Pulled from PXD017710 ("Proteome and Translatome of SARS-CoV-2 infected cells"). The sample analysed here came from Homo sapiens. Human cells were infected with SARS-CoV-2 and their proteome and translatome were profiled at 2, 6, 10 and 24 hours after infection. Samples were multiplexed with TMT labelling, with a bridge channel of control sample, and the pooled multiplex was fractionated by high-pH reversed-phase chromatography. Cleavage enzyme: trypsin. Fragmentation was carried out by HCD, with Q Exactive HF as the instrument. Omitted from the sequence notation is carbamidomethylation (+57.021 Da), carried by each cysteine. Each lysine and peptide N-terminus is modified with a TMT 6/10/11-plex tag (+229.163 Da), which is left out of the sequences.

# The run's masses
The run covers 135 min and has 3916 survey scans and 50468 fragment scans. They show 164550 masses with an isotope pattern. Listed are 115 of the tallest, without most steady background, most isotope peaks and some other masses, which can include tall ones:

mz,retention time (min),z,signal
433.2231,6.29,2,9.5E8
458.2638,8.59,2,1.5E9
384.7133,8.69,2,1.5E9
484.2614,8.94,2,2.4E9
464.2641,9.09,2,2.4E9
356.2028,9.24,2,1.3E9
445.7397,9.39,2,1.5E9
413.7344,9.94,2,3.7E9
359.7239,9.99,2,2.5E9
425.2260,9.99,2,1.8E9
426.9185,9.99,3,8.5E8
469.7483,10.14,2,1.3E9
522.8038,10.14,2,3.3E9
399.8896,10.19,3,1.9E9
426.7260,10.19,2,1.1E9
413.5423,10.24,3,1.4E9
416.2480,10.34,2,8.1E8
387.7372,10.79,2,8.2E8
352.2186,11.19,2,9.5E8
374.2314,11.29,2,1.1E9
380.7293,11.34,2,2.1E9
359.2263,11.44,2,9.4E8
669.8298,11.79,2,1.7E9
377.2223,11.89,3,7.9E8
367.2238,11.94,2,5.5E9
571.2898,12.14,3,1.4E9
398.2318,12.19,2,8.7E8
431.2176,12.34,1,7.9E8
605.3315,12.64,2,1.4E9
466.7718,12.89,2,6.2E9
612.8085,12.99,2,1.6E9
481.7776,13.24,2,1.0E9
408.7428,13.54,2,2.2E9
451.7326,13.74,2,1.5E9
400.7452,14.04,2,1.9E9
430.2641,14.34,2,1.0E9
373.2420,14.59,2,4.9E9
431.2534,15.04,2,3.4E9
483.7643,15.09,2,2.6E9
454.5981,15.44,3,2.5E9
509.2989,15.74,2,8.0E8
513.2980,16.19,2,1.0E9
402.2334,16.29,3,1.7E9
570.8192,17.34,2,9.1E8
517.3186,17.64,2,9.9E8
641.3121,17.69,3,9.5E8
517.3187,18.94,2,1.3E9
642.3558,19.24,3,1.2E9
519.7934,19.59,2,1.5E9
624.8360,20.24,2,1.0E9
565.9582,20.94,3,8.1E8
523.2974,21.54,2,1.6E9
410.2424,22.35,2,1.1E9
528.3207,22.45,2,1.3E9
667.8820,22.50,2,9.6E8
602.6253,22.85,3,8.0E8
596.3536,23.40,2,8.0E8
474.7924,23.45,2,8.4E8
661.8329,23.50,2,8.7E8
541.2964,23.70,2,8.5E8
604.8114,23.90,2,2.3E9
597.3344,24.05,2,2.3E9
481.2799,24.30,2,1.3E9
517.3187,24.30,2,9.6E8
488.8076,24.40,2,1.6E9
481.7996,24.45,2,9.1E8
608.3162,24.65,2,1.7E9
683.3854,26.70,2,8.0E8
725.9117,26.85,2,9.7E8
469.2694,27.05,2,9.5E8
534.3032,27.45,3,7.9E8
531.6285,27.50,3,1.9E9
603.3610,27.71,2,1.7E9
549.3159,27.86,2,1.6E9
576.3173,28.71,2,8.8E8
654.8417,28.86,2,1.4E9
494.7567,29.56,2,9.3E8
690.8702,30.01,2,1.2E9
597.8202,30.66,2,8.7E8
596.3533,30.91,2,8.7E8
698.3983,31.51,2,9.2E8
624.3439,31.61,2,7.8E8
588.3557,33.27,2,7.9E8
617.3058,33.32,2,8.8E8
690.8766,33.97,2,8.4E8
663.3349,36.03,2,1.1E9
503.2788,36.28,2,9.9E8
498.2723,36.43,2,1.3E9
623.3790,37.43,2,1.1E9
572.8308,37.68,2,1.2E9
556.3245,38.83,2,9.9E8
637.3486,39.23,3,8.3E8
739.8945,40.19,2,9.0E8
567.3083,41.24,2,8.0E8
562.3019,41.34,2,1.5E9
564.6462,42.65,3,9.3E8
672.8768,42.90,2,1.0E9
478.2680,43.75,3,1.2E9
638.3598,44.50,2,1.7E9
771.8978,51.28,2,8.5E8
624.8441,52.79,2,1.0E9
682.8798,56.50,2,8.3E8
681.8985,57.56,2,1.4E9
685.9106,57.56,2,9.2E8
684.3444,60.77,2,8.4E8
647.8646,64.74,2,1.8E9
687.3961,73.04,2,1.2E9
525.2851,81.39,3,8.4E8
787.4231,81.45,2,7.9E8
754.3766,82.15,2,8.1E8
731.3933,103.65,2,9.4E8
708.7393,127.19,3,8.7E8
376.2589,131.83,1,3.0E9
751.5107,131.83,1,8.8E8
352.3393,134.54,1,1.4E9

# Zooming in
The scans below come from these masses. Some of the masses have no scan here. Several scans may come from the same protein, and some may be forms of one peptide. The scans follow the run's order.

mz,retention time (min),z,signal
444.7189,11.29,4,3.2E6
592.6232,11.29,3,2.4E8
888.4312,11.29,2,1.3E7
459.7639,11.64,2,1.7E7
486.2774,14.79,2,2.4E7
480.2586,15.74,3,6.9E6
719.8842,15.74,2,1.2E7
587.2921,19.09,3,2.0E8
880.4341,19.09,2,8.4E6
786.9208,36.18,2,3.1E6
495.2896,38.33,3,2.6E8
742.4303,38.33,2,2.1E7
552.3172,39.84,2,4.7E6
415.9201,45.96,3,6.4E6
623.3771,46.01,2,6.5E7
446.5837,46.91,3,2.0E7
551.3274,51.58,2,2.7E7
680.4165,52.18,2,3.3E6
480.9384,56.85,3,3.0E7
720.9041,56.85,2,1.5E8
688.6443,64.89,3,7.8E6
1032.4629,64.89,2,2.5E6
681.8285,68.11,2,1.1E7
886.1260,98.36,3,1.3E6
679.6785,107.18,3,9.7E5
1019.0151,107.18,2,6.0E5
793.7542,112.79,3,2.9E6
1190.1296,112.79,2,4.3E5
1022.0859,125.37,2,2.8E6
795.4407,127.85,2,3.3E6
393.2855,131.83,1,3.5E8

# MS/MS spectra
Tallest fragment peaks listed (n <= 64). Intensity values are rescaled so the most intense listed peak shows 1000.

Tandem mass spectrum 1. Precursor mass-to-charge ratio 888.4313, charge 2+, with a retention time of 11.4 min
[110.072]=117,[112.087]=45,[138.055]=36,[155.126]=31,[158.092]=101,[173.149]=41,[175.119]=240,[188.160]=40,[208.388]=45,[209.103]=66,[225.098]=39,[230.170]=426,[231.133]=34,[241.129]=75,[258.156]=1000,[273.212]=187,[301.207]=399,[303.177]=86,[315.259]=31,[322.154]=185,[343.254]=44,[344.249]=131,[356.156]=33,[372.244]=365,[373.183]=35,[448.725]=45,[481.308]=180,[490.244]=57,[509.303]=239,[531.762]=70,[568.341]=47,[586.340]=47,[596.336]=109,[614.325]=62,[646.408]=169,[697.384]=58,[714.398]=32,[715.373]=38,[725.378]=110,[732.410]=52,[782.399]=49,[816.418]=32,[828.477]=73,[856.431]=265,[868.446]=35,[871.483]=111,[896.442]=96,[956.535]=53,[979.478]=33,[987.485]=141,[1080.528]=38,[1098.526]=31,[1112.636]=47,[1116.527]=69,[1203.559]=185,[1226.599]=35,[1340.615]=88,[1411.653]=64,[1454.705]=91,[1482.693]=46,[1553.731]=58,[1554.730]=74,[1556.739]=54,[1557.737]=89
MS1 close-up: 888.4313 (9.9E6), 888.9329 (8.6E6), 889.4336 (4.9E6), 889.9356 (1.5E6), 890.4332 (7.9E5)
Call: AAHSEGNTTAGLDM[Oxidation]R
Estimated confidence: 99%
Peak annotations:
110.072  H immonium
112.087  R-17 immonium
158.092  y1-17
175.119  y1
209.103  internal AH
225.098  internal HS
230.170  tag ion
258.156  y2-64
273.212  a1
301.207  b1
322.154  y2
344.249  a2
372.244  b2
373.183  y3-64
448.725  b7(2+)
481.308  a3
490.244  b8-18(2+)
509.303  b3
568.341  a4
596.336  b4
614.325  y6-64
697.384  a5
715.373  y7-64
725.378  b5
782.399  b6
816.418  y8-64
856.431  precursor-64(2+)
868.446  a7
896.442  b7
979.478  b8-18
987.485  y10-64
1080.528  b9-18
1116.527  y11-64
1203.559  y12-64
1226.599  b11
1340.615  y13-64
1411.653  y14-64
1454.705  b13

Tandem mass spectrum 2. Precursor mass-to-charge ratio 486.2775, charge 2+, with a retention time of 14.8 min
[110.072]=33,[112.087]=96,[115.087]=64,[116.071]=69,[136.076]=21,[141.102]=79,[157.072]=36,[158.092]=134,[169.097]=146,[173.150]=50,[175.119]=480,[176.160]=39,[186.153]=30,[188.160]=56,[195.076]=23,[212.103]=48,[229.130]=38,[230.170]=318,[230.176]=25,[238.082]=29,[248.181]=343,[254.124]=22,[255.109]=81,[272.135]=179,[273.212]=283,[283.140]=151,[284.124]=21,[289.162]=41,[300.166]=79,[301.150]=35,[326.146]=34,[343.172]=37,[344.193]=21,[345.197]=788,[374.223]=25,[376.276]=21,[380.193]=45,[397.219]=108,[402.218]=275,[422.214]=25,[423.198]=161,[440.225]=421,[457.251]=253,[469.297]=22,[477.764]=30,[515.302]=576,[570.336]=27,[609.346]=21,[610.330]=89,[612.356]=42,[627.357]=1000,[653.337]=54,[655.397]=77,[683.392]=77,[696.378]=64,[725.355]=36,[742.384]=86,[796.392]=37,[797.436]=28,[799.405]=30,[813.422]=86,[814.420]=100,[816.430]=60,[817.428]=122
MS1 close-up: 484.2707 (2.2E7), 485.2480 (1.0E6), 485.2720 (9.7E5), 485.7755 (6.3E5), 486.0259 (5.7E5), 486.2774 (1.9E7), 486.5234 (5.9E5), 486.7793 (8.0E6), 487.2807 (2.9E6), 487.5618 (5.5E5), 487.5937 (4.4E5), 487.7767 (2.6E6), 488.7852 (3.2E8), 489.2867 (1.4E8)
Call: DGLQGPR
Estimated confidence: 70%
Peak annotations:
112.087  R-17 immonium
158.092  y1-17
175.119  y1
229.130  y4(2+)
230.170  tag ion
283.140  internal QGP
345.197  b1
374.223  a2
402.218  b2
440.225  y4-17
457.251  y4
477.764  precursor-17(2+)
515.302  b3
570.336  y5
610.330  y6-17
627.357  y6
797.436  b6

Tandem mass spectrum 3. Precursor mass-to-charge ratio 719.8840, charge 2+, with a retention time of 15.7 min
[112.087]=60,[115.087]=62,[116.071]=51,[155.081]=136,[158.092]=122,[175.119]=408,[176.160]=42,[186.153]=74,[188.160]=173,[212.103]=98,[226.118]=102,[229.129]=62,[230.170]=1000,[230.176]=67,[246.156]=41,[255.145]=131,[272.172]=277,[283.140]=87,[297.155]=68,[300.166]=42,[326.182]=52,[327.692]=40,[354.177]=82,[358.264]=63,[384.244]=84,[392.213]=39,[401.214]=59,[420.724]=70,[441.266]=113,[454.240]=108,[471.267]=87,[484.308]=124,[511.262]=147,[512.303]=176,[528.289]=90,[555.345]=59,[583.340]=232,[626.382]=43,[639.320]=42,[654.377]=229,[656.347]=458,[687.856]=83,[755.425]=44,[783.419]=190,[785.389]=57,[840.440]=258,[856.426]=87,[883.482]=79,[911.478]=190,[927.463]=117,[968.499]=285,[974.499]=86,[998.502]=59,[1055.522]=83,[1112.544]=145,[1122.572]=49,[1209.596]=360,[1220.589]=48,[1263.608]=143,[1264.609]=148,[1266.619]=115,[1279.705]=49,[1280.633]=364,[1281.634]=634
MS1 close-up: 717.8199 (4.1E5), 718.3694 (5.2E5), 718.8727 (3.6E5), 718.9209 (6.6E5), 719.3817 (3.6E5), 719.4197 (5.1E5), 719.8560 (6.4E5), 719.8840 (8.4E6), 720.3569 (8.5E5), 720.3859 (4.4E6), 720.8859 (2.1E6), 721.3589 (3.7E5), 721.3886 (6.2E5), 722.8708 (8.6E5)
Call: PGGAAAEGAGPGAAR
Estimated confidence: 99%
Peak annotations:
112.087  R-17 immonium
155.081  internal GP
158.092  y1-17
175.119  y1
212.103  internal GPG
226.118  internal AGP
229.129  y2-17
230.170  tag ion
246.156  y2
283.140  internal GAGP
297.155  internal PGAA
300.166  y7(2+)
384.244  b2
441.266  b3
454.240  y5-17
471.267  y5
484.308  a4
511.262  y6-17
512.303  b4
528.289  y6
555.345  a5
583.340  b5
626.382  a6
639.320  y8-17
654.377  b6
656.347  y8
755.425  a7
783.419  b7
785.389  y9
840.440  b8
856.426  y10
883.482  a9
911.478  b9
927.463  y11
968.499  b10
998.502  y12
1055.522  y13
1112.544  y14
1122.572  b12

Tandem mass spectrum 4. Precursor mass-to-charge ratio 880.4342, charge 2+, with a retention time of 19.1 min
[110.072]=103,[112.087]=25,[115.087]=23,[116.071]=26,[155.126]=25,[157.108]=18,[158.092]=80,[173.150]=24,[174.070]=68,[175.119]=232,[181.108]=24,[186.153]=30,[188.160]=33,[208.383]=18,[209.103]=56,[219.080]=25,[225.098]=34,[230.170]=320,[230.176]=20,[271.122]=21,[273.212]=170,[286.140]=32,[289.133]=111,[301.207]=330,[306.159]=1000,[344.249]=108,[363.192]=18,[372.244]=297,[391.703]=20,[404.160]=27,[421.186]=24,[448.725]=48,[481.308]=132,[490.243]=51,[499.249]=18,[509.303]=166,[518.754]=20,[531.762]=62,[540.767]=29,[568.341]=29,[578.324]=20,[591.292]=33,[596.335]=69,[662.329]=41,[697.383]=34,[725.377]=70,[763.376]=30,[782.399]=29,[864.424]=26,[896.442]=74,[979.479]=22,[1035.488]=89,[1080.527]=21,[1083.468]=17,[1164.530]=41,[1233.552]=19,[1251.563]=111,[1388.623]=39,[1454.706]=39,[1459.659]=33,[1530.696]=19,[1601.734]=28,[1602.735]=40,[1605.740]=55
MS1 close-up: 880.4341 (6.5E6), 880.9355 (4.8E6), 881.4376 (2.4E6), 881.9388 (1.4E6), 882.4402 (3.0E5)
Relative to scan 1, the neutral mass is about 15.99 Da lighter. The peaks in common include that scan's b3, b4, b5, b6, b7, b7(2+), b13 and y1. Moved by the same mass: scan 1's y2 to 306.159.
Call: AAHSEGNTTAGLDMR
Estimated confidence: 99%
Peak annotations:
110.072  H immonium
112.087  R-17 immonium
157.108  y1-18
158.092  y1-17
175.119  y1
181.108  internal AH-28
209.103  internal AH
225.098  internal HS
230.170  tag ion
273.212  a1
286.140  internal GLD
289.133  y2-17
301.207  b1
306.159  y2
344.249  a2
372.244  b2
404.160  y3-17
421.186  y3
448.725  b7(2+)
481.308  a3
490.243  b8-18(2+)
499.249  b8(2+)
509.303  b3
540.767  b9-18(2+)
568.341  a4
578.324  b4-18
591.292  y5
596.335  b4
662.329  y6
697.383  a5
725.377  b5
763.376  y7
782.399  b6
864.424  y8
896.442  b7
979.479  b8-18
1035.488  y10
1080.527  b9-18
1164.530  y11
1233.552  y12-18
1251.563  y12
1388.623  y13
1454.706  b13
1459.659  y14

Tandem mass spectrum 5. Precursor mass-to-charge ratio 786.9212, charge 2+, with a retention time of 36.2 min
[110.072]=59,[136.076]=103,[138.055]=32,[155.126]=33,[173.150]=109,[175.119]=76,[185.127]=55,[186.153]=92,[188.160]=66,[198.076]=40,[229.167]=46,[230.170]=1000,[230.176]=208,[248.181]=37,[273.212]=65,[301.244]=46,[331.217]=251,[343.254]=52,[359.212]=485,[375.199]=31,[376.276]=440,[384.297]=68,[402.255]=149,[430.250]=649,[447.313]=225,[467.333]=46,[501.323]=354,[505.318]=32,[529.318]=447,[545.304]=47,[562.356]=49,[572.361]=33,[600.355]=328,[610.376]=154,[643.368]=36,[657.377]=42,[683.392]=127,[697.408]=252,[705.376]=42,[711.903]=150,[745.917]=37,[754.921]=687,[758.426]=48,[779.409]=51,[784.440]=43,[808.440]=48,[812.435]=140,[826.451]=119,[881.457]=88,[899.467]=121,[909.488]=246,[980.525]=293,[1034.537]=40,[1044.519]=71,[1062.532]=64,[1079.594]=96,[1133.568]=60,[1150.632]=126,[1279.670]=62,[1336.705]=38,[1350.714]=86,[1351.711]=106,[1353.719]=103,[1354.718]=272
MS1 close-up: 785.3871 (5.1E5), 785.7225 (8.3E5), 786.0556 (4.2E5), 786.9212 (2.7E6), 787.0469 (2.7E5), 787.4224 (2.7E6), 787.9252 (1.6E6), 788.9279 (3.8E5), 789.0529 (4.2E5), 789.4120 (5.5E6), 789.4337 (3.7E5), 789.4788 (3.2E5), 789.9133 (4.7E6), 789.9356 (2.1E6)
Call: EAVAM[Oxidation]ESYAK
Estimated confidence: 99%
Peak annotations:
136.076  Y immonium
230.170  tag ion
331.217  a1
359.212  b1
376.276  y1
402.255  a2
430.250  b2
447.313  y2
501.323  a3
529.318  b3
572.361  a4
600.355  b4
610.376  y3
683.392  b5-64
697.408  y4
754.921  precursor-64(2+)
808.440  y5-18
812.435  b6-64
826.451  y5
899.467  b7-64
909.488  y6-64
980.525  y7-64
1044.519  y7
1062.532  b8-64
1079.594  y8-64
1133.568  b9-64
1150.632  y9-64

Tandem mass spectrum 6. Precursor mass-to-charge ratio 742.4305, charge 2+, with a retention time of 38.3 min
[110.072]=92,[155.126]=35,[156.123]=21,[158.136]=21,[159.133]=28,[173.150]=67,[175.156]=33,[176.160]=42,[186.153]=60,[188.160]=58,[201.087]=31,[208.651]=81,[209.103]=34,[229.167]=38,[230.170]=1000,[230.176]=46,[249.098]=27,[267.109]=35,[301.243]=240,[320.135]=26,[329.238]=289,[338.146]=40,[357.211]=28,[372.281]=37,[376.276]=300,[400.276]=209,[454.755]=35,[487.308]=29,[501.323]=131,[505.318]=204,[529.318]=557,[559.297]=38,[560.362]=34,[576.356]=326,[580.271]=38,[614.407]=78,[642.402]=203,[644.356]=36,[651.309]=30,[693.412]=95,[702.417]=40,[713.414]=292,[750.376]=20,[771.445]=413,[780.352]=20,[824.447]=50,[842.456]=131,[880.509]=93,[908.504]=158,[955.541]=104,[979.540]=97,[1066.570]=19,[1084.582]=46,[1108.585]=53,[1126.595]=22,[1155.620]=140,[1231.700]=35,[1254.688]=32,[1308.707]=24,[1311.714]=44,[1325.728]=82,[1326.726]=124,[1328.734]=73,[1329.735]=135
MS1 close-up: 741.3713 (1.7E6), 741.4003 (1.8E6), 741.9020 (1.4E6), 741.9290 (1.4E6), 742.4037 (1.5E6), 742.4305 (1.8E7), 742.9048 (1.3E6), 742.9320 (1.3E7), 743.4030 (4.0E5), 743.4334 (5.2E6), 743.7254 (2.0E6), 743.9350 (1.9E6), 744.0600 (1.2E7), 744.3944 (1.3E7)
Call: VAEIEHAEK
Estimated confidence: 99%
Peak annotations:
110.072  H immonium
201.087  internal AE
209.103  internal HA
230.170  tag ion
249.098  internal EH-18
267.109  internal EH
301.243  a1
320.135  internal EHA-18
329.238  b1
338.146  internal EHA
357.211  y4(2+)
372.281  a2
376.276  y1
400.276  b2
454.755  b6(2+)
487.308  y2-18
501.323  a3
505.318  y2
529.318  b3
576.356  y3
614.407  a4
642.402  b4
713.414  y4
771.445  b5
824.447  y5-18
842.456  y5
880.509  a6
908.504  b6
955.541  y6
979.540  b7
1066.570  y7-18
1084.582  y7
1108.585  b8
1155.620  y8

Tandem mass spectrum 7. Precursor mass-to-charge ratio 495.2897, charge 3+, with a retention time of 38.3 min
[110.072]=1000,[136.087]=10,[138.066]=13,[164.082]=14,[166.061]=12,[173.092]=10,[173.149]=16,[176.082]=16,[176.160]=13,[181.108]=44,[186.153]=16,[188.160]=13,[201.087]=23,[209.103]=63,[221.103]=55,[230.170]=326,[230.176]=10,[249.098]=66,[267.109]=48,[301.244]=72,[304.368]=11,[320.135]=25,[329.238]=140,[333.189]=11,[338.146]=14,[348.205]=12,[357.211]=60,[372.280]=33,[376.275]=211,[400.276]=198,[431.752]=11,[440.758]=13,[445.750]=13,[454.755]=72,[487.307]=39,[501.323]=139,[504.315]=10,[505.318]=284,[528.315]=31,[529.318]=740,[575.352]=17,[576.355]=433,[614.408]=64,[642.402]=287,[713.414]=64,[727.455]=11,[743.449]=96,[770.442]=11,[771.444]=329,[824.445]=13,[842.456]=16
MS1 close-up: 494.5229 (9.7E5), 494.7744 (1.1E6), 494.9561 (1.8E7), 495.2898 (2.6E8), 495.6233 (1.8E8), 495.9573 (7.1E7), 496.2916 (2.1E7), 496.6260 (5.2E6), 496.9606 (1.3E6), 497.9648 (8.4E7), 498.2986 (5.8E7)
The same neutral mass as scan 6, at another charge and at about the same time. The peaks in common include that scan's b5, b6(2+), y1, y2, y3, y4, y4(2+) and y5.
Call: VAEIEHAEK
Estimated confidence: 99%
Peak annotations:
110.072  H immonium
173.092  internal AE-28
181.108  internal HA-28
201.087  internal AE
209.103  internal HA
230.170  tag ion
249.098  internal EH-18
267.109  internal EH
301.244  a1
320.135  internal EHA-18
329.238  b1
338.146  internal EHA
348.205  y4-18(2+)
357.211  y4(2+)
372.280  a2
376.275  y1
400.276  b2
445.750  b6-18(2+)
454.755  b6(2+)
487.307  y2-18
501.323  a3
505.318  y2
529.318  b3
576.355  y3
614.408  a4
642.402  b4
713.414  y4
743.449  a5
771.444  b5
824.445  y5-18
842.456  y5

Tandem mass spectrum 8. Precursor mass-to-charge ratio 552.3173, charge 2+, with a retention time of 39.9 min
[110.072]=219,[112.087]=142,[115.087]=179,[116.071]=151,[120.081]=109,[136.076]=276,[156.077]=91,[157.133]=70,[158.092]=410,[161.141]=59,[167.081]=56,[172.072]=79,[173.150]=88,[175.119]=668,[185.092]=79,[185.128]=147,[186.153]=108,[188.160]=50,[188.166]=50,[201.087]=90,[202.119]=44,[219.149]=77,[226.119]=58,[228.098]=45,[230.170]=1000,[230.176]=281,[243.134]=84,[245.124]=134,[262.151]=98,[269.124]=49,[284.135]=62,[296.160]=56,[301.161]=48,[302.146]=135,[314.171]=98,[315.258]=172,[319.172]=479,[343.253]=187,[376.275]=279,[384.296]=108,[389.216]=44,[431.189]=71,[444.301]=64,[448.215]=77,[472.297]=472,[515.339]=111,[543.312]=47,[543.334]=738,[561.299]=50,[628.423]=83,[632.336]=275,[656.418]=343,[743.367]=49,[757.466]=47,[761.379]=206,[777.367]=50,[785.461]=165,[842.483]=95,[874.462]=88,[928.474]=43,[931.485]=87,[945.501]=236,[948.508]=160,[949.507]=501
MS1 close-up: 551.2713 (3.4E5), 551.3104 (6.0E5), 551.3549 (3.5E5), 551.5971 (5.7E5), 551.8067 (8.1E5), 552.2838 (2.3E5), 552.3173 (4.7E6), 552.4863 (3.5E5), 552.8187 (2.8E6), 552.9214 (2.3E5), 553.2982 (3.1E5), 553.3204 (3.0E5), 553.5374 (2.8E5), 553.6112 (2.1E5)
Call: IEAIEGSR
Estimated confidence: 99%
Peak annotations:
112.087  R-17 immonium
157.133  internal AI-28
158.092  y1-17
175.119  y1
185.128  internal AI
201.087  internal EA
230.170  tag ion
243.134  internal IE
245.124  y2-17
262.151  y2
296.160  internal EAI-18
301.161  y3-18
302.146  y3-17
314.171  internal EAI
315.258  a1
319.172  y3
343.253  b1
431.189  y4-17
444.301  a2
448.215  y4
472.297  b2
515.339  a3
543.312  precursor-18(2+)
543.334  b3
561.299  y5
628.423  a4
632.336  y6
656.418  b4
743.367  y7-18
757.466  a5
761.379  y7
785.461  b5
842.483  b6

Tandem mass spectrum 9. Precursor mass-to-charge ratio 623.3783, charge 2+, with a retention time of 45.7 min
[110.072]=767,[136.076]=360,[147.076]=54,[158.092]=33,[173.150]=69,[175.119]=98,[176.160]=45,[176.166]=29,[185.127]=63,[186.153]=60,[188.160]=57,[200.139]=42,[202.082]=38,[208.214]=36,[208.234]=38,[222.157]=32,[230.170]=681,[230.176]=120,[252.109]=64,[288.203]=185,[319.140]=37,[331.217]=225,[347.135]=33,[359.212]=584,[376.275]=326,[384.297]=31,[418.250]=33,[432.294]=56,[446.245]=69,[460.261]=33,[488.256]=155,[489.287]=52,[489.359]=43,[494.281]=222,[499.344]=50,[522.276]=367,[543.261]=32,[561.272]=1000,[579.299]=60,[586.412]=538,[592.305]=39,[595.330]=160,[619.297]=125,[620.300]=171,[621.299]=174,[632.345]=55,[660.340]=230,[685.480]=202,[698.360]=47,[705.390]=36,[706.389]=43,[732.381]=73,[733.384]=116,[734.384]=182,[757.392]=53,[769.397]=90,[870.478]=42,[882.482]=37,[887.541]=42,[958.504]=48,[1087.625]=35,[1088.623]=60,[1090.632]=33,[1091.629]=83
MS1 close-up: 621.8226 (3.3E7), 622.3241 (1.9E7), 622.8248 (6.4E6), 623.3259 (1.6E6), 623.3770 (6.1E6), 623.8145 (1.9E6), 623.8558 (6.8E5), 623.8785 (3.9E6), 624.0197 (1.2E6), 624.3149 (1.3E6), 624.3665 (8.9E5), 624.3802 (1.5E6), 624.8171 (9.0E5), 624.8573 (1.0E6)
Call: ESDVPLK
Estimated confidence: 99%
Peak annotations:
230.170  tag ion
331.217  a1
359.212  b1
376.275  y1
418.250  a2
446.245  b2
489.359  y2
543.261  b3-18
561.272  b3
586.412  y3
632.345  a4
660.340  b4
685.480  y4
757.392  b5
870.478  b6
887.541  y6

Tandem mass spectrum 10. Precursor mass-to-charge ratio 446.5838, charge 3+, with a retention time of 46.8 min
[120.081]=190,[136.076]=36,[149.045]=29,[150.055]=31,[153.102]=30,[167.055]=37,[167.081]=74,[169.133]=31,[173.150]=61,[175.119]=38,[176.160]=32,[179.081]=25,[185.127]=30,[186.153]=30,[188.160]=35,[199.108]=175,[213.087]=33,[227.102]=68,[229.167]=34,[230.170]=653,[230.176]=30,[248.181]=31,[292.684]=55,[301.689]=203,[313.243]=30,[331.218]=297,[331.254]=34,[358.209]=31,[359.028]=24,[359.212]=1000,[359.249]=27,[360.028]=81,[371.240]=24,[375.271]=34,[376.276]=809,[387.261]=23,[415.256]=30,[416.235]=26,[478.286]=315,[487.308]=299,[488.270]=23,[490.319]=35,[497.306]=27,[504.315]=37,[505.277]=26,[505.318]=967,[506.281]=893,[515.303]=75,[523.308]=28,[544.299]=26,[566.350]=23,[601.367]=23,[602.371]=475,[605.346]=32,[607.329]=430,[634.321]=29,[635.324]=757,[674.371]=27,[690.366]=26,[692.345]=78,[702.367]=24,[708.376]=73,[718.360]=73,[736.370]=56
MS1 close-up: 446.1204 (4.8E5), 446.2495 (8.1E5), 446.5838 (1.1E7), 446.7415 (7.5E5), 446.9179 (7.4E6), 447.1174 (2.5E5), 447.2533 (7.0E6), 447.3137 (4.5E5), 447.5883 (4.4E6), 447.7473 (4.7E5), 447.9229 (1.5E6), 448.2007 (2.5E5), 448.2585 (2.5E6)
Call: EFETPEK
Estimated confidence: 99%
Peak annotations:
120.081  F immonium
199.108  internal TP
227.102  internal PE
230.170  tag ion
292.684  y3-18(2+)
301.689  y3(2+)
331.218  a1
359.212  b1
359.249  y1-17
376.276  y1
478.286  a2
487.308  y2-18
488.270  b2-18
505.318  y2
506.281  b2
602.371  y3
607.329  a3
635.324  b3
708.376  a4
718.360  b4-18
736.370  b4

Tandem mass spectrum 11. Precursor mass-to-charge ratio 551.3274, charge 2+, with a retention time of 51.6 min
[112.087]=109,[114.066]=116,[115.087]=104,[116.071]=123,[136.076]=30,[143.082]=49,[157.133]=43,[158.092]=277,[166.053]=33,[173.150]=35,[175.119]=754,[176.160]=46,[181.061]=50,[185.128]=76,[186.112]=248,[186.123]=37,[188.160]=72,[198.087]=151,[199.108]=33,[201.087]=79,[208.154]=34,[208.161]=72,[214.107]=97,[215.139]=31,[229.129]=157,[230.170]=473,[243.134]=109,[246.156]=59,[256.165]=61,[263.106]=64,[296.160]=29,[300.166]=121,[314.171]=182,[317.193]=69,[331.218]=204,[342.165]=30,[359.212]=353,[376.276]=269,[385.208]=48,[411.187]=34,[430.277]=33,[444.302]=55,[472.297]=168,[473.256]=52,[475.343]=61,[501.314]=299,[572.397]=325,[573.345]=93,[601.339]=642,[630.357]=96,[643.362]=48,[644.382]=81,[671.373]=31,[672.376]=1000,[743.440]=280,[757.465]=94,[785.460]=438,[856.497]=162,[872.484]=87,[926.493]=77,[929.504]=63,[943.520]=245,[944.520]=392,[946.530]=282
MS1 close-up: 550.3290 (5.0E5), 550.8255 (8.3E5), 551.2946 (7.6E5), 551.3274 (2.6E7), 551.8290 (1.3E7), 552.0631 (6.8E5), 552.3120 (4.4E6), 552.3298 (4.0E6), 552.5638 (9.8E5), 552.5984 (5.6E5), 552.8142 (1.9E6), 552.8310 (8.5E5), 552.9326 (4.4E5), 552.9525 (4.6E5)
Call: ELEALAAR
Estimated confidence: 99%
Peak annotations:
112.087  R-17 immonium
115.087  internal AA-28
143.082  internal AA
157.133  internal AL-28
158.092  y1-17
175.119  y1
185.128  internal AL
201.087  internal EA
215.139  internal LE-28
229.129  y2-17
230.170  tag ion
243.134  internal LE
246.156  y2
256.165  internal ALA
296.160  internal LEA-18
300.166  y3-17
314.171  internal LEA
317.193  y3
331.218  a1
359.212  b1
385.208  internal EALA
430.277  y4
444.302  a2
472.297  b2
501.314  y5
573.345  a3
601.339  b3
630.357  y6
644.382  a4
672.376  b4
743.440  y7
757.465  a5
785.460  b5
856.497  b6

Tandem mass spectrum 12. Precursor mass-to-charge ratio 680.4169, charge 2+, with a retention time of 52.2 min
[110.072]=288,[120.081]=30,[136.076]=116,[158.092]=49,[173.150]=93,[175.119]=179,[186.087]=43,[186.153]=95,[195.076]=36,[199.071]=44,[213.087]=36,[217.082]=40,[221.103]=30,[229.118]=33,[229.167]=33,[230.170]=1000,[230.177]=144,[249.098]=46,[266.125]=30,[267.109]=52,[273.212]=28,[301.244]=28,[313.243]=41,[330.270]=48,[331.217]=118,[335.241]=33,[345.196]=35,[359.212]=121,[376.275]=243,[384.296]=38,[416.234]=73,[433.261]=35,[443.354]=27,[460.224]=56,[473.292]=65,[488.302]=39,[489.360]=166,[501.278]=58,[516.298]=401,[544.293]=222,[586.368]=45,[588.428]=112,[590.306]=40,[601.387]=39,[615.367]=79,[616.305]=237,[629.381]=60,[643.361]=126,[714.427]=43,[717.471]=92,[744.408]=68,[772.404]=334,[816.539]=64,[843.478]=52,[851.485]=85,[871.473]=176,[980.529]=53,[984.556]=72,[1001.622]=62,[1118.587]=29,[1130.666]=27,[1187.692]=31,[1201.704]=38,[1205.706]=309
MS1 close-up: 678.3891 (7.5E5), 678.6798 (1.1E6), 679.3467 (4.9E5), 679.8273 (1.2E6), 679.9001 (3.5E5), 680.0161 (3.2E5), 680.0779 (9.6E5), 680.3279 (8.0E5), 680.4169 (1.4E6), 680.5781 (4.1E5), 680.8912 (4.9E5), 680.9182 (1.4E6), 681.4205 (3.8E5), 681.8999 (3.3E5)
Call: EGQVEVLK
Estimated confidence: 99%
Peak annotations:
230.170  tag ion
331.217  a1
359.212  b1
376.275  y1
416.234  b2
489.360  y2
516.298  a3
544.293  b3
588.428  y3
615.367  a4
643.361  b4
717.471  y4
744.408  a5
772.404  b5
816.539  y5
843.478  a6
871.473  b6
984.556  b7
1001.622  y7

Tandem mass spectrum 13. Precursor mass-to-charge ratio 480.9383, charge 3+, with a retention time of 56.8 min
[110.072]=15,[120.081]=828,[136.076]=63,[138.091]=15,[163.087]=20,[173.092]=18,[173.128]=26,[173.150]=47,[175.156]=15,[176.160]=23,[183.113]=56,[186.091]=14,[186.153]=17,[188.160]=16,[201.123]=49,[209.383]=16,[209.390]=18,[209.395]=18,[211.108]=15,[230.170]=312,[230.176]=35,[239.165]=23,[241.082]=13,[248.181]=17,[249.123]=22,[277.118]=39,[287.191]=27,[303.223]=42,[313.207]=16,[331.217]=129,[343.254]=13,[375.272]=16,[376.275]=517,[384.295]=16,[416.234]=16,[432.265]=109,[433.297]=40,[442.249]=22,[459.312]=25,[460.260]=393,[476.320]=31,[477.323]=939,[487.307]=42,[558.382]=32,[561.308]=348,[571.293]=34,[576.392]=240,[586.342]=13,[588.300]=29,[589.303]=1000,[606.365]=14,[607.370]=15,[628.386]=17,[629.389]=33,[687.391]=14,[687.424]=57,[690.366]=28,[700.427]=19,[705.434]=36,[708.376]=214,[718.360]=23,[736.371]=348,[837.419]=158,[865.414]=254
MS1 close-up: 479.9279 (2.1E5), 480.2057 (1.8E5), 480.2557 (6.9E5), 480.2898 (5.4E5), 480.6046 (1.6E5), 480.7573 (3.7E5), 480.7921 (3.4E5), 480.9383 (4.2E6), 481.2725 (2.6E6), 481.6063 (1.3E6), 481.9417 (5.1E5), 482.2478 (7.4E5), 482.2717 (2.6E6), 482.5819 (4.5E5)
Call: TEEFEVTK
Estimated confidence: 99%
Peak annotations:
120.081  F immonium
173.128  internal VT-28
183.113  internal VT-18
201.123  internal VT
230.170  tag ion
239.165  y2(2+)
249.123  internal EF-28
277.118  internal EF
303.223  a1
331.217  b1
376.275  y1
432.265  a2
442.249  b2-18
459.312  y2-18
460.260  b2
477.323  y2
558.382  y3-18
561.308  a3
571.293  b3-18
576.392  y3
589.303  b3
687.424  y4-18
705.434  y4
708.376  a4
718.360  b4-18
736.371  b4
837.419  a5
865.414  b5

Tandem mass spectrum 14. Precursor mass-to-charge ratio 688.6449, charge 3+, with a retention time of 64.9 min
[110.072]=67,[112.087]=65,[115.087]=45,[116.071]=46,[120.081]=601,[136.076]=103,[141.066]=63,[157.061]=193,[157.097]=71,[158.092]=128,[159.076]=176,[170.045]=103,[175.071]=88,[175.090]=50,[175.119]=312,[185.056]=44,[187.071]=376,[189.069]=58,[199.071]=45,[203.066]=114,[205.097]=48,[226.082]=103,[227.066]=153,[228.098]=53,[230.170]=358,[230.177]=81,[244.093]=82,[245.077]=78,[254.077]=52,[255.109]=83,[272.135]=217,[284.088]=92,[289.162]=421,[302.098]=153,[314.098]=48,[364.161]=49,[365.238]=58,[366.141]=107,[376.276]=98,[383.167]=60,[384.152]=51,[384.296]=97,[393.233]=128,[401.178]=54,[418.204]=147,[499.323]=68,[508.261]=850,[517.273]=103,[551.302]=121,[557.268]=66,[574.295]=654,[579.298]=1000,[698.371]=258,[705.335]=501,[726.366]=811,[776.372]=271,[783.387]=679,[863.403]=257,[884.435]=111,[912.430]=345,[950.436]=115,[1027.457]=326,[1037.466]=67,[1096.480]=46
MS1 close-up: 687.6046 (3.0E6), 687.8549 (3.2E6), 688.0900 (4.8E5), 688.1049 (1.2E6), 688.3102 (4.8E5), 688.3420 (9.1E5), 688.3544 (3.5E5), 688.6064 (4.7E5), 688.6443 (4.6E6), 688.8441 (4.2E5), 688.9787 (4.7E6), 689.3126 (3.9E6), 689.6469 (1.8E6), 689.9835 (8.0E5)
Call: YDAFGEDSSSAMGVENR
Estimated confidence: 99%
Peak annotations:
112.087  R-17 immonium
120.081  F immonium
136.076  Y immonium
141.066  internal SA-18
157.061  internal SS-18
157.097  internal GV
158.092  y1-17
159.076  internal SA
175.071  internal SS
175.119  y1
185.056  internal DS-18
187.071  internal DA
189.069  internal MG
203.066  internal DS
205.097  internal FG
226.082  internal EN-18
227.066  internal ED-18
230.170  tag ion
244.093  internal EN
245.077  internal ED
272.135  y2-17
284.088  internal GED-18
289.162  y2
302.098  internal GED
365.238  a1
393.233  b1
401.178  y3-17
418.204  y3
508.261  b2
517.273  y4
551.302  a3
557.268  y5-17
574.295  y5
579.298  b3
698.371  a4
705.335  y6
726.366  b4
776.372  y7
783.387  b5
863.403  y8
884.435  a6
912.430  b6
950.436  y9
1027.457  b7
1037.466  y10
1096.480  b8-18

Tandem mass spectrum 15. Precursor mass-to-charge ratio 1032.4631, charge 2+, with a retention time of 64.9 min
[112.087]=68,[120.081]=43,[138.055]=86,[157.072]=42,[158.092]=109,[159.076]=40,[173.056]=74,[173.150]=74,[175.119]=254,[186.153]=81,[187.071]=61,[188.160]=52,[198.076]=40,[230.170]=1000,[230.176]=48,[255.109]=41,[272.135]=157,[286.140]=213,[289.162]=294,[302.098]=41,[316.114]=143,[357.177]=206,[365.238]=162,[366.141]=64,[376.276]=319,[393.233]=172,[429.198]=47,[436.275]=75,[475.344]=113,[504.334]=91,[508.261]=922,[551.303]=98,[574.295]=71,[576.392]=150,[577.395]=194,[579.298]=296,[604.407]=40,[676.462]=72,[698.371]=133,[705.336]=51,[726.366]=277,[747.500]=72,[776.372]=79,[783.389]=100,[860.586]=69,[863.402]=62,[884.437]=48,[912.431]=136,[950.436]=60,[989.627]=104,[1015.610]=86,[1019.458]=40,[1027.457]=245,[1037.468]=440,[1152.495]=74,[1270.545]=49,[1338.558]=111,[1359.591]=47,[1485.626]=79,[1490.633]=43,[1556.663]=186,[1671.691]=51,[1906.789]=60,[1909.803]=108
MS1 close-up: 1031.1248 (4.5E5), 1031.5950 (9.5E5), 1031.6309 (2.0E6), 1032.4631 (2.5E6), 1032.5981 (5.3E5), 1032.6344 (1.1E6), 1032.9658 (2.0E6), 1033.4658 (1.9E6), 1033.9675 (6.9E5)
The same neutral mass as scan 14, in a different charge state and at about the same time. The peaks in common include scan 14's y1, y2, y5, y6, y7, y8, y9 and y10.
Call: YDAFGEDSSSAMGVENR
Estimated confidence: 99%
Peak annotations:
112.087  R-17 immonium
120.081  F immonium
158.092  y1-17
159.076  internal SA
175.119  y1
187.071  internal DA
230.170  tag ion
272.135  y2-17
286.140  internal GVE
289.162  y2
302.098  internal GED
365.238  a1
393.233  b1
508.261  b2
551.303  a3
574.295  y5
579.298  b3
698.371  a4
705.336  y6
726.366  b4
776.372  y7
783.389  b5
863.402  y8
884.437  a6
912.431  b6
950.436  y9
1019.458  y10-18
1027.457  b7
1037.468  y10
1152.495  y11
1270.545  b10-18
1338.558  y13
1359.591  b11
1485.626  y14
1490.633  b12
1556.663  y15
1671.691  y16

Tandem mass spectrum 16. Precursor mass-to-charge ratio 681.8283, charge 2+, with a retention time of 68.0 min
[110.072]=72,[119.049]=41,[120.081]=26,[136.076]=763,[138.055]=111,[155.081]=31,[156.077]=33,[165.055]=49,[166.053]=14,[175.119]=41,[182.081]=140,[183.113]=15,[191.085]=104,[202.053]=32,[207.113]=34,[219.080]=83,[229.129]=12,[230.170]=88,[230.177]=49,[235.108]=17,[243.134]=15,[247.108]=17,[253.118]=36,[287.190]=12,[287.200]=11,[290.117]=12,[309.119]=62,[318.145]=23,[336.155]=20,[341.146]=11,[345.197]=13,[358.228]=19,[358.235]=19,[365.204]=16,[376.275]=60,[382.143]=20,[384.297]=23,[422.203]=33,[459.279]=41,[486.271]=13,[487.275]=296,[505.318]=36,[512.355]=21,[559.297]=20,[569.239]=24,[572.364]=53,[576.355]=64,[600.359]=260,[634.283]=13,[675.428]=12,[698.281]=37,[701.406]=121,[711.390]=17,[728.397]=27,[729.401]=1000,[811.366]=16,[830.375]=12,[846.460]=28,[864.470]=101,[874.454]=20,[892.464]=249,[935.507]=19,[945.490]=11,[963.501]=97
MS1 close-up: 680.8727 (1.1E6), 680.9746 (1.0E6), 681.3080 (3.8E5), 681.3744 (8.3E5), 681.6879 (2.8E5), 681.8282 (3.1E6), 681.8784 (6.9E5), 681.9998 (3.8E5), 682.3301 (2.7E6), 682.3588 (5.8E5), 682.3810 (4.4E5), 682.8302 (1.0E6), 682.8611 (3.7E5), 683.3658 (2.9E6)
Call: GAEIEYAM[Oxidation]AY
Estimated confidence: 99%
Peak annotations:
136.076  Y immonium
182.081  y1
191.085  internal AM[Oxidation]-28
219.080  internal AM[Oxidation]
230.170  tag ion
235.108  y2-18
243.134  internal EI
253.118  y2
287.190  b1
290.117  internal AM[Oxidation]A
336.155  y3-64
358.228  b2
382.143  y3-18
459.279  a3
487.275  b3
572.364  a4
600.359  b4
701.406  a5
711.390  b5-18
729.401  b5
864.470  a6
874.454  b6-18
892.464  b6
935.507  a7
945.490  b7-18
963.501  b7

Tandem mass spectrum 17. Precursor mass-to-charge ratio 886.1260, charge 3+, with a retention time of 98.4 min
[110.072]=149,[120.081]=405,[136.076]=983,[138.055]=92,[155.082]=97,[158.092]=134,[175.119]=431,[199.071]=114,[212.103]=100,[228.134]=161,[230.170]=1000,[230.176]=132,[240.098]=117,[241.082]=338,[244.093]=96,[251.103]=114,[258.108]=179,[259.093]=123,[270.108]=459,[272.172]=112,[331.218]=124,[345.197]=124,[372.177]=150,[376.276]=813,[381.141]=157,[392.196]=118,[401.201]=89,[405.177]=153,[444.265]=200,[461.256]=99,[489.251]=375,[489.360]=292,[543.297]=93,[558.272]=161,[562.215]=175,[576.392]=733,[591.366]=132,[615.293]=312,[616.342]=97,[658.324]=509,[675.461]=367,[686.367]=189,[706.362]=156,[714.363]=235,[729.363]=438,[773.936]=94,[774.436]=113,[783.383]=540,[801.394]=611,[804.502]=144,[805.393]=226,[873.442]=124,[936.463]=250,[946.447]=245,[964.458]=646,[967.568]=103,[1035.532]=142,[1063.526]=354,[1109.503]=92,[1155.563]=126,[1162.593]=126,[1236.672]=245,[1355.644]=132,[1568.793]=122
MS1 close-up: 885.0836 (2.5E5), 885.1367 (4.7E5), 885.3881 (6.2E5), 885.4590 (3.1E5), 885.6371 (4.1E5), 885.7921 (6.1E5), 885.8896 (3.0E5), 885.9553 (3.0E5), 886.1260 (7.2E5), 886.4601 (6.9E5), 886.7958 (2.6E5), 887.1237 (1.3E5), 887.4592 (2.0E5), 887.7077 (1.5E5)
Call: VDFDSAEDTRLIELDDSQK selected as M+2
Estimated confidence: 55%
Other contenders: TPPECVCSLPFHPQRMIISR selected as M+2 (15%)
Peak annotations (best match):
120.081  F immonium
230.170  tag ion
376.276  y1
444.265  b2
591.366  y3
706.362  b4
773.936  y11(2+)
774.436  y11(2+) 13C

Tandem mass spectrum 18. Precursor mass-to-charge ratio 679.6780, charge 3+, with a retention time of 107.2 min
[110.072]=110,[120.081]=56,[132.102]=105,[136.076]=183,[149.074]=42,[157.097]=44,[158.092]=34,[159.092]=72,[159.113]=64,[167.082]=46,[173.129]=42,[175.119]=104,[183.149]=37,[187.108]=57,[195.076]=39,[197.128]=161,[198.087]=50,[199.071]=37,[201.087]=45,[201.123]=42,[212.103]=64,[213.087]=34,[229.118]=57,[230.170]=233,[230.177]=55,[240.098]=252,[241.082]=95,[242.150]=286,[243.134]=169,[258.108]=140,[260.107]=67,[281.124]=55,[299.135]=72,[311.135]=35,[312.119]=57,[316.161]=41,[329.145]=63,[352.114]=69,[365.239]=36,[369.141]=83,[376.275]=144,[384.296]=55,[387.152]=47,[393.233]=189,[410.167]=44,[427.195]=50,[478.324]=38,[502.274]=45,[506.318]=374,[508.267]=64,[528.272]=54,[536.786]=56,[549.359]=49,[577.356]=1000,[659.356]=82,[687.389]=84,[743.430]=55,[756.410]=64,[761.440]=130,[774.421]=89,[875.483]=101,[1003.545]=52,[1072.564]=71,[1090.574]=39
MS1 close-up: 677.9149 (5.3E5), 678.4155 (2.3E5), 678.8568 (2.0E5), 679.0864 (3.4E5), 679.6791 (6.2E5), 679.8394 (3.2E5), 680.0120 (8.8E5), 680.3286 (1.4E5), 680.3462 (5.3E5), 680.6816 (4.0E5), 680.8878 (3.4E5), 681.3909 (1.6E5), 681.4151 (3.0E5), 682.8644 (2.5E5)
Call: YLAPSNQSVEQEAMQL
Estimated confidence: 99%
Peak annotations:
132.102  y1
136.076  Y immonium
159.113  internal SV-28
187.108  internal SV
201.087  internal EA
201.123  internal VE-28
229.118  internal VE
230.170  tag ion
240.098  internal EQ-18
242.150  y2-18
243.134  y2-17
258.108  internal EQ
260.107  internal MQ
281.124  internal PSN-18
299.135  internal PSN
311.135  internal QEA-18
329.145  internal QEA
365.239  a1
369.141  internal EQE-18
387.152  internal EQE
393.233  b1
427.195  internal PSNQ
478.324  a2
506.318  b2
549.359  a3
577.356  b3
743.430  b5-18
761.440  b5
875.483  b6
1003.545  b7
1072.564  b8-18
1090.574  b8

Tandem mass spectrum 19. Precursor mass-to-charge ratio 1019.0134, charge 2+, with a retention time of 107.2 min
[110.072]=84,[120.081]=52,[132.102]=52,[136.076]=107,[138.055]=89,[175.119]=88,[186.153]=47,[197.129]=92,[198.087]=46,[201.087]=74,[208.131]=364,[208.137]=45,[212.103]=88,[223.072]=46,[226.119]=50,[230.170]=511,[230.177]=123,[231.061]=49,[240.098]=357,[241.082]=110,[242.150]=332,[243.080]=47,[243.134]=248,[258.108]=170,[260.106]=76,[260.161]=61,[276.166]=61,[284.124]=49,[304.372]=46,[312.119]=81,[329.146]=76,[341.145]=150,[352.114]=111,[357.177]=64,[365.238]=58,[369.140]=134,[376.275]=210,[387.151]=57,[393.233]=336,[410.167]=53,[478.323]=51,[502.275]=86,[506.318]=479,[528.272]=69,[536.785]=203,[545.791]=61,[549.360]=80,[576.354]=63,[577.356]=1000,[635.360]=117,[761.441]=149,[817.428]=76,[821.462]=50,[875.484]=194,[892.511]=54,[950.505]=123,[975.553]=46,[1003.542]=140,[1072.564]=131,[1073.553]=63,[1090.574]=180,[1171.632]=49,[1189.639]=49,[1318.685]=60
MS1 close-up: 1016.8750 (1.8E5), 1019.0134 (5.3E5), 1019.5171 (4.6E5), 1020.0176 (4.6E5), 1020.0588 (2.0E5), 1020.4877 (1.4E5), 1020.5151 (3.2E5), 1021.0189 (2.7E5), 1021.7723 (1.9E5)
Same neutral mass as scan 18, at another charge and at about the same time. Recurring here: scan 18's b1, b2, b3, b5, b6, b7, b8 and y1.
Call: YLAPSNQSVEQEAMQL
Estimated confidence: 99%
Peak annotations:
132.102  y1
136.076  Y immonium
201.087  internal EA
230.170  tag ion
240.098  internal EQ-18
242.150  y2-18
243.134  y2-17
258.108  internal EQ
260.106  internal MQ
260.161  y2
329.146  internal QEA
357.177  internal VEQ
365.238  a1
369.140  internal EQE-18
387.151  internal EQE
393.233  b1
478.323  a2
506.318  b2
549.360  a3
577.356  b3
761.441  b5
875.484  b6
975.553  a7
1003.542  b7
1072.564  b8-18
1073.553  b8-17
1090.574  b8
1171.632  b9-18
1189.639  b9
1318.685  b10

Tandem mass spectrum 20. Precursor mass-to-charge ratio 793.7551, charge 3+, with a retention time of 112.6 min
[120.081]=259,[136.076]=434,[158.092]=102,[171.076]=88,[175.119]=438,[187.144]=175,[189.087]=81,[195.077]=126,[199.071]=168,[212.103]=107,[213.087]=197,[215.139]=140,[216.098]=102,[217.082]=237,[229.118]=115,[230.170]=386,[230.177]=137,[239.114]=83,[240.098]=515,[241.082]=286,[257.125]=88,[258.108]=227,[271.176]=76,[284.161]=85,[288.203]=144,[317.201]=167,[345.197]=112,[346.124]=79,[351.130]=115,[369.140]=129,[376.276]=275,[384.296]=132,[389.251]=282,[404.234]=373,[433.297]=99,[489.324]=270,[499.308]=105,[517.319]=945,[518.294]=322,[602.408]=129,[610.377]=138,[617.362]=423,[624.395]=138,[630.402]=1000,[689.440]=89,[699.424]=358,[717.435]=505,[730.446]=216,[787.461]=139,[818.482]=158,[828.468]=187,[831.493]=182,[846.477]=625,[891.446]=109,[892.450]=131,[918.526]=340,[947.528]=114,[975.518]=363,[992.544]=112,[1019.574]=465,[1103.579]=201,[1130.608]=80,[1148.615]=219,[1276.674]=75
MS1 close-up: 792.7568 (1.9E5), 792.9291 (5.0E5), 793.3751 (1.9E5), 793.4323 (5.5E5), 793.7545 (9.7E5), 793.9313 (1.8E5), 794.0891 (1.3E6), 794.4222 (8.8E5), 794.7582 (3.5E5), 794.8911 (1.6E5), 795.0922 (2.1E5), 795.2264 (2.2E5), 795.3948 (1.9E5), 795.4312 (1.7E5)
Call: SSLLSEEQQETSTLVETIR
Estimated confidence: 99%
Peak annotations:
158.092  y1-17
171.076  internal TS-18
175.119  y1
187.144  internal TL-28
189.087  internal TS
199.071  internal SE-18
215.139  internal TL
217.082  internal SE
229.118  internal VE
230.170  tag ion
240.098  internal EQ-18
257.125  internal QQ
258.108  internal EQ
271.176  y2-17
288.203  y2
317.201  b1
346.124  internal SEE
389.251  y3
404.234  b2
489.324  a3
499.308  b3-18
517.319  b3
518.294  y4
602.408  a4
617.362  y5
630.402  b4
689.440  a5
699.424  b5-18
717.435  b5
730.446  y6
818.482  a6
828.468  b6-18
831.493  y7
846.477  b6
918.526  y8
947.528  a7
975.518  b7
1019.574  y9
1103.579  b8
1130.608  y10-18
1148.615  y10
1276.674  y11

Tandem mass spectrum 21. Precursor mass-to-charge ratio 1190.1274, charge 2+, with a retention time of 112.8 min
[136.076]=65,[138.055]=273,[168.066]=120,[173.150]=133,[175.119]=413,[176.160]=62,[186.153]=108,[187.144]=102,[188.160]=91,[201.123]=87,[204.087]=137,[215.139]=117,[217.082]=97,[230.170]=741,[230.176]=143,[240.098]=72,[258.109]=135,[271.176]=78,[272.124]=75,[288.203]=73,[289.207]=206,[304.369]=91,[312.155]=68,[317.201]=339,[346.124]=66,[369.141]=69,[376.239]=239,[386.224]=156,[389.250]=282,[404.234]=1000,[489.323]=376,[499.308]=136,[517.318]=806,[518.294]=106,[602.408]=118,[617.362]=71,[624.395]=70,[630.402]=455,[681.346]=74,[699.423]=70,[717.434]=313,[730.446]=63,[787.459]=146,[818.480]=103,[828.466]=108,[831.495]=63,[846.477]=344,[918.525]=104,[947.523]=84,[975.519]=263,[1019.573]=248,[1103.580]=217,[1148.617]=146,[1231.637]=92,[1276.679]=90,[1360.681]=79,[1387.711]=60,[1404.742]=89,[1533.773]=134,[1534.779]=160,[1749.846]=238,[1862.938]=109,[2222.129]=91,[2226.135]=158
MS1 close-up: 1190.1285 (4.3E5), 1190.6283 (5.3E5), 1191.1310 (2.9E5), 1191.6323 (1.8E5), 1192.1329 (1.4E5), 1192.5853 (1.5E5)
Same neutral mass as scan 20, at another charge and at about the same time. Recurring here: scan 20's y4, y5, y6, y7, y8, y9, y10 and y11.
Call: SSLLSEEQQETSTLVETIR
Estimated confidence: 99%
Peak annotations:
175.119  y1
187.144  internal TL-28
201.123  internal SL
215.139  internal TL
217.082  internal SE
230.170  tag ion
240.098  internal EQ-18
258.109  internal EQ
271.176  y2-17
288.203  y2
289.207  a1
317.201  b1
346.124  internal SEE
376.239  a2
386.224  b2-18
389.250  y3
404.234  b2
489.323  a3
499.308  b3-18
517.318  b3
518.294  y4
602.408  a4
617.362  y5
630.402  b4
699.423  b5-18
717.434  b5
730.446  y6
818.480  a6
828.466  b6-18
831.495  y7
846.477  b6
918.525  y8
947.523  a7
975.519  b7
1019.573  y9
1103.580  b8
1148.617  y10
1231.637  b9
1276.679  y11
1360.681  b10
1387.711  y12-17
1404.742  y12
1533.773  y13
1534.779  y13 13C
1749.846  y15
1862.938  y16

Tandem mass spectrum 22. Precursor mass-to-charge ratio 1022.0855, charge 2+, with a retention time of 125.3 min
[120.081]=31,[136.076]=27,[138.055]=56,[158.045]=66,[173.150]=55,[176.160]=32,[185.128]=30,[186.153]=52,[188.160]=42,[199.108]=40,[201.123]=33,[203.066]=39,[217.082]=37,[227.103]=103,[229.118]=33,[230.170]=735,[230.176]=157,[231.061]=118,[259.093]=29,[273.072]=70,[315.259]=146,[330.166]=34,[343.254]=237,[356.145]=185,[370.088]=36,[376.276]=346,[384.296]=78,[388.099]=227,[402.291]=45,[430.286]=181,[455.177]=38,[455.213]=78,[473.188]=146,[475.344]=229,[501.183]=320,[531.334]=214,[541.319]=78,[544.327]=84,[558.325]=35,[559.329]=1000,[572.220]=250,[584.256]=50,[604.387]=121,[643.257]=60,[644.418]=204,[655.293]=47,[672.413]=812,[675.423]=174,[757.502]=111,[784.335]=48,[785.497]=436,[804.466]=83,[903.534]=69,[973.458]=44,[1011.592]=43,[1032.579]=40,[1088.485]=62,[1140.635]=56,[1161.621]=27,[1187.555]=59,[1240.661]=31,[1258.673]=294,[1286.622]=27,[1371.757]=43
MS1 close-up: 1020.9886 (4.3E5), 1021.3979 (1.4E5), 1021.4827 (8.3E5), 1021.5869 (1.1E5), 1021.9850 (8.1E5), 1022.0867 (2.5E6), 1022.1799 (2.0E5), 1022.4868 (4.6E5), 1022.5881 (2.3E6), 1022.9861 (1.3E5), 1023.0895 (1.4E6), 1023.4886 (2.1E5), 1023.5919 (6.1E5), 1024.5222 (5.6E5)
Call: LSELLPEEVEAEVK
Estimated confidence: 99%
Peak annotations:
199.108  internal PE-28
201.123  internal EV-28
217.082  internal SE
227.103  internal PE
229.118  internal EV
230.170  tag ion
259.093  internal EE
315.259  a1
330.166  internal SEL
343.254  b1
356.145  internal PEE
376.276  y1
402.291  a2
430.286  b2
455.213  internal PEEV
475.344  y2
531.334  a3
541.319  b3-18
559.329  b3
584.256  internal PEEVE
604.387  y3
644.418  a4
655.293  internal PEEVEA
672.413  b4
675.423  y4
757.502  a5
785.497  b5
804.466  y5
903.534  y6
1011.592  b7
1032.579  y7
1140.635  b8
1161.621  y8
1240.661  y9-18
1258.673  y9
1371.757  y10

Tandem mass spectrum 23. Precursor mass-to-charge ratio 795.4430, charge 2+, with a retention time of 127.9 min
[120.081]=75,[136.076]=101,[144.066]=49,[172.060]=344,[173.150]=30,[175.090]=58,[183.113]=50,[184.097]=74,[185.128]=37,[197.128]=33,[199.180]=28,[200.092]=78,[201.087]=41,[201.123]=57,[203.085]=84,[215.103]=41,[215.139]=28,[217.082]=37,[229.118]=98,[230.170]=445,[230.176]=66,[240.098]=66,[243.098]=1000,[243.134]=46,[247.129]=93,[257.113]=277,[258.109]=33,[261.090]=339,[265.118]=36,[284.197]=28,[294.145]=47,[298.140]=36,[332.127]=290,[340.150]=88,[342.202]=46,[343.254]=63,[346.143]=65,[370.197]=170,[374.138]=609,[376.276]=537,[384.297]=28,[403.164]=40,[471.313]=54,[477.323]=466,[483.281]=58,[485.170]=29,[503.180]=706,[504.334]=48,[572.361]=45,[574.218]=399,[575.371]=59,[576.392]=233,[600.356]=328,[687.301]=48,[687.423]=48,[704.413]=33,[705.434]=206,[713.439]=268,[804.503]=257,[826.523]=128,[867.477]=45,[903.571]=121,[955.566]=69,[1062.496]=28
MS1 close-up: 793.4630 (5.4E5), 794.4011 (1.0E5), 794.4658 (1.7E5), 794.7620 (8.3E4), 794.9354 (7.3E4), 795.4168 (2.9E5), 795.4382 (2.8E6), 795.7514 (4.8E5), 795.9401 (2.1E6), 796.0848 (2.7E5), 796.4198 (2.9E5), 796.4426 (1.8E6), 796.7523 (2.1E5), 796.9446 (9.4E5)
Call: none found

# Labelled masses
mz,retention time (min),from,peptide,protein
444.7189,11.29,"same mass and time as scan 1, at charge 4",AAHSEGNTTAGLDM[Oxidation]R,CCT2
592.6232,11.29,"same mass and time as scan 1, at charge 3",AAHSEGNTTAGLDM[Oxidation]R,CCT2
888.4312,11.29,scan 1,AAHSEGNTTAGLDM[Oxidation]R,CCT2
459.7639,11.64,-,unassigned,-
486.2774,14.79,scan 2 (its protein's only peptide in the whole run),DGLQGPR (uncertain),"MEGF8, if the peptide is right (rests on one peptide)"
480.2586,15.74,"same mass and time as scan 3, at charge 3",PGGAAAEGAGPGAAR,C2orf72
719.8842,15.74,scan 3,PGGAAAEGAGPGAAR,C2orf72
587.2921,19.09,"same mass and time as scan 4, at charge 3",AAHSEGNTTAGLDMR,CCT2
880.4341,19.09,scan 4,AAHSEGNTTAGLDMR,CCT2
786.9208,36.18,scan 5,EAVAM[Oxidation]ESYAK,CCT2
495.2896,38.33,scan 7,VAEIEHAEK,CCT2
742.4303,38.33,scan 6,VAEIEHAEK,CCT2
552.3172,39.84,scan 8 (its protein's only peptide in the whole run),IEAIEGSR,USP11 (rests on one peptide)
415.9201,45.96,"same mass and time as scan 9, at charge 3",ESDVPLK,MYDGF
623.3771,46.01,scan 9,ESDVPLK,MYDGF
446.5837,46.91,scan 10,EFETPEK,NOP58
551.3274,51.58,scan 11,ELEALAAR,C2orf72
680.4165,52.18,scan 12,EGQVEVLK,CAVIN1
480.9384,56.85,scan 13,TEEFEVTK,MYDGF
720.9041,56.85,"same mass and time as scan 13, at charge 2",TEEFEVTK,MYDGF
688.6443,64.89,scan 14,YDAFGEDSSSAMGVENR,NOP58
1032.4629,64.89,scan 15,YDAFGEDSSSAMGVENR,NOP58
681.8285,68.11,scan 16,GAEIEYAM[Oxidation]AY,MYDGF
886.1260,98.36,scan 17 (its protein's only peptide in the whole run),VDFDSAEDTRLIELDDSQK selected as M+2 (uncertain),"DENND4C, if the peptide is right (rests on one peptide)"
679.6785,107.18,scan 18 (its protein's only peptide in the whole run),YLAPSNQSVEQEAMQL,GPN2 (rests on one peptide)
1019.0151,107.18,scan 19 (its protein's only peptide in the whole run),YLAPSNQSVEQEAMQL,GPN2 (rests on one peptide)
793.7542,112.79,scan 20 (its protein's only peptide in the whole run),SSLLSEEQQETSTLVETIR,DENND4C (rests on one peptide)
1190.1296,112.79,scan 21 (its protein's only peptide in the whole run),SSLLSEEQQETSTLVETIR,DENND4C (rests on one peptide)
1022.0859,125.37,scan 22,LSELLPEEVEAEVK,NOP58
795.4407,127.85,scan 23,unassigned,-
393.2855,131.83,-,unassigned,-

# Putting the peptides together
- Scans 1, 4, 5, 6 and 7: 3 peptides of T-complex protein 1 subunit beta (CCT2, P78371). These scans cover residues 264-272, 432-441 and 467-481 of its 535 residues.
- Scans 3 and 11: 2 peptides of Uncharacterized protein C2orf72 (C2orf72, A6NCS6). These scans cover residues 4-11 and 66-80 of its 295 residues.
- Scans 9, 13 and 16: 3 peptides of Myeloid-derived growth factor (MYDGF, Q969H8). These scans cover residues 114-123 and 131-145 of its 173 residues.
- Scans 10, 14, 15 and 22: 3 peptides of Nucleolar protein 58 (NOP58, Q9Y2X3). These scans cover residues 31-37, 222-235 and 372-388 of its 529 residues.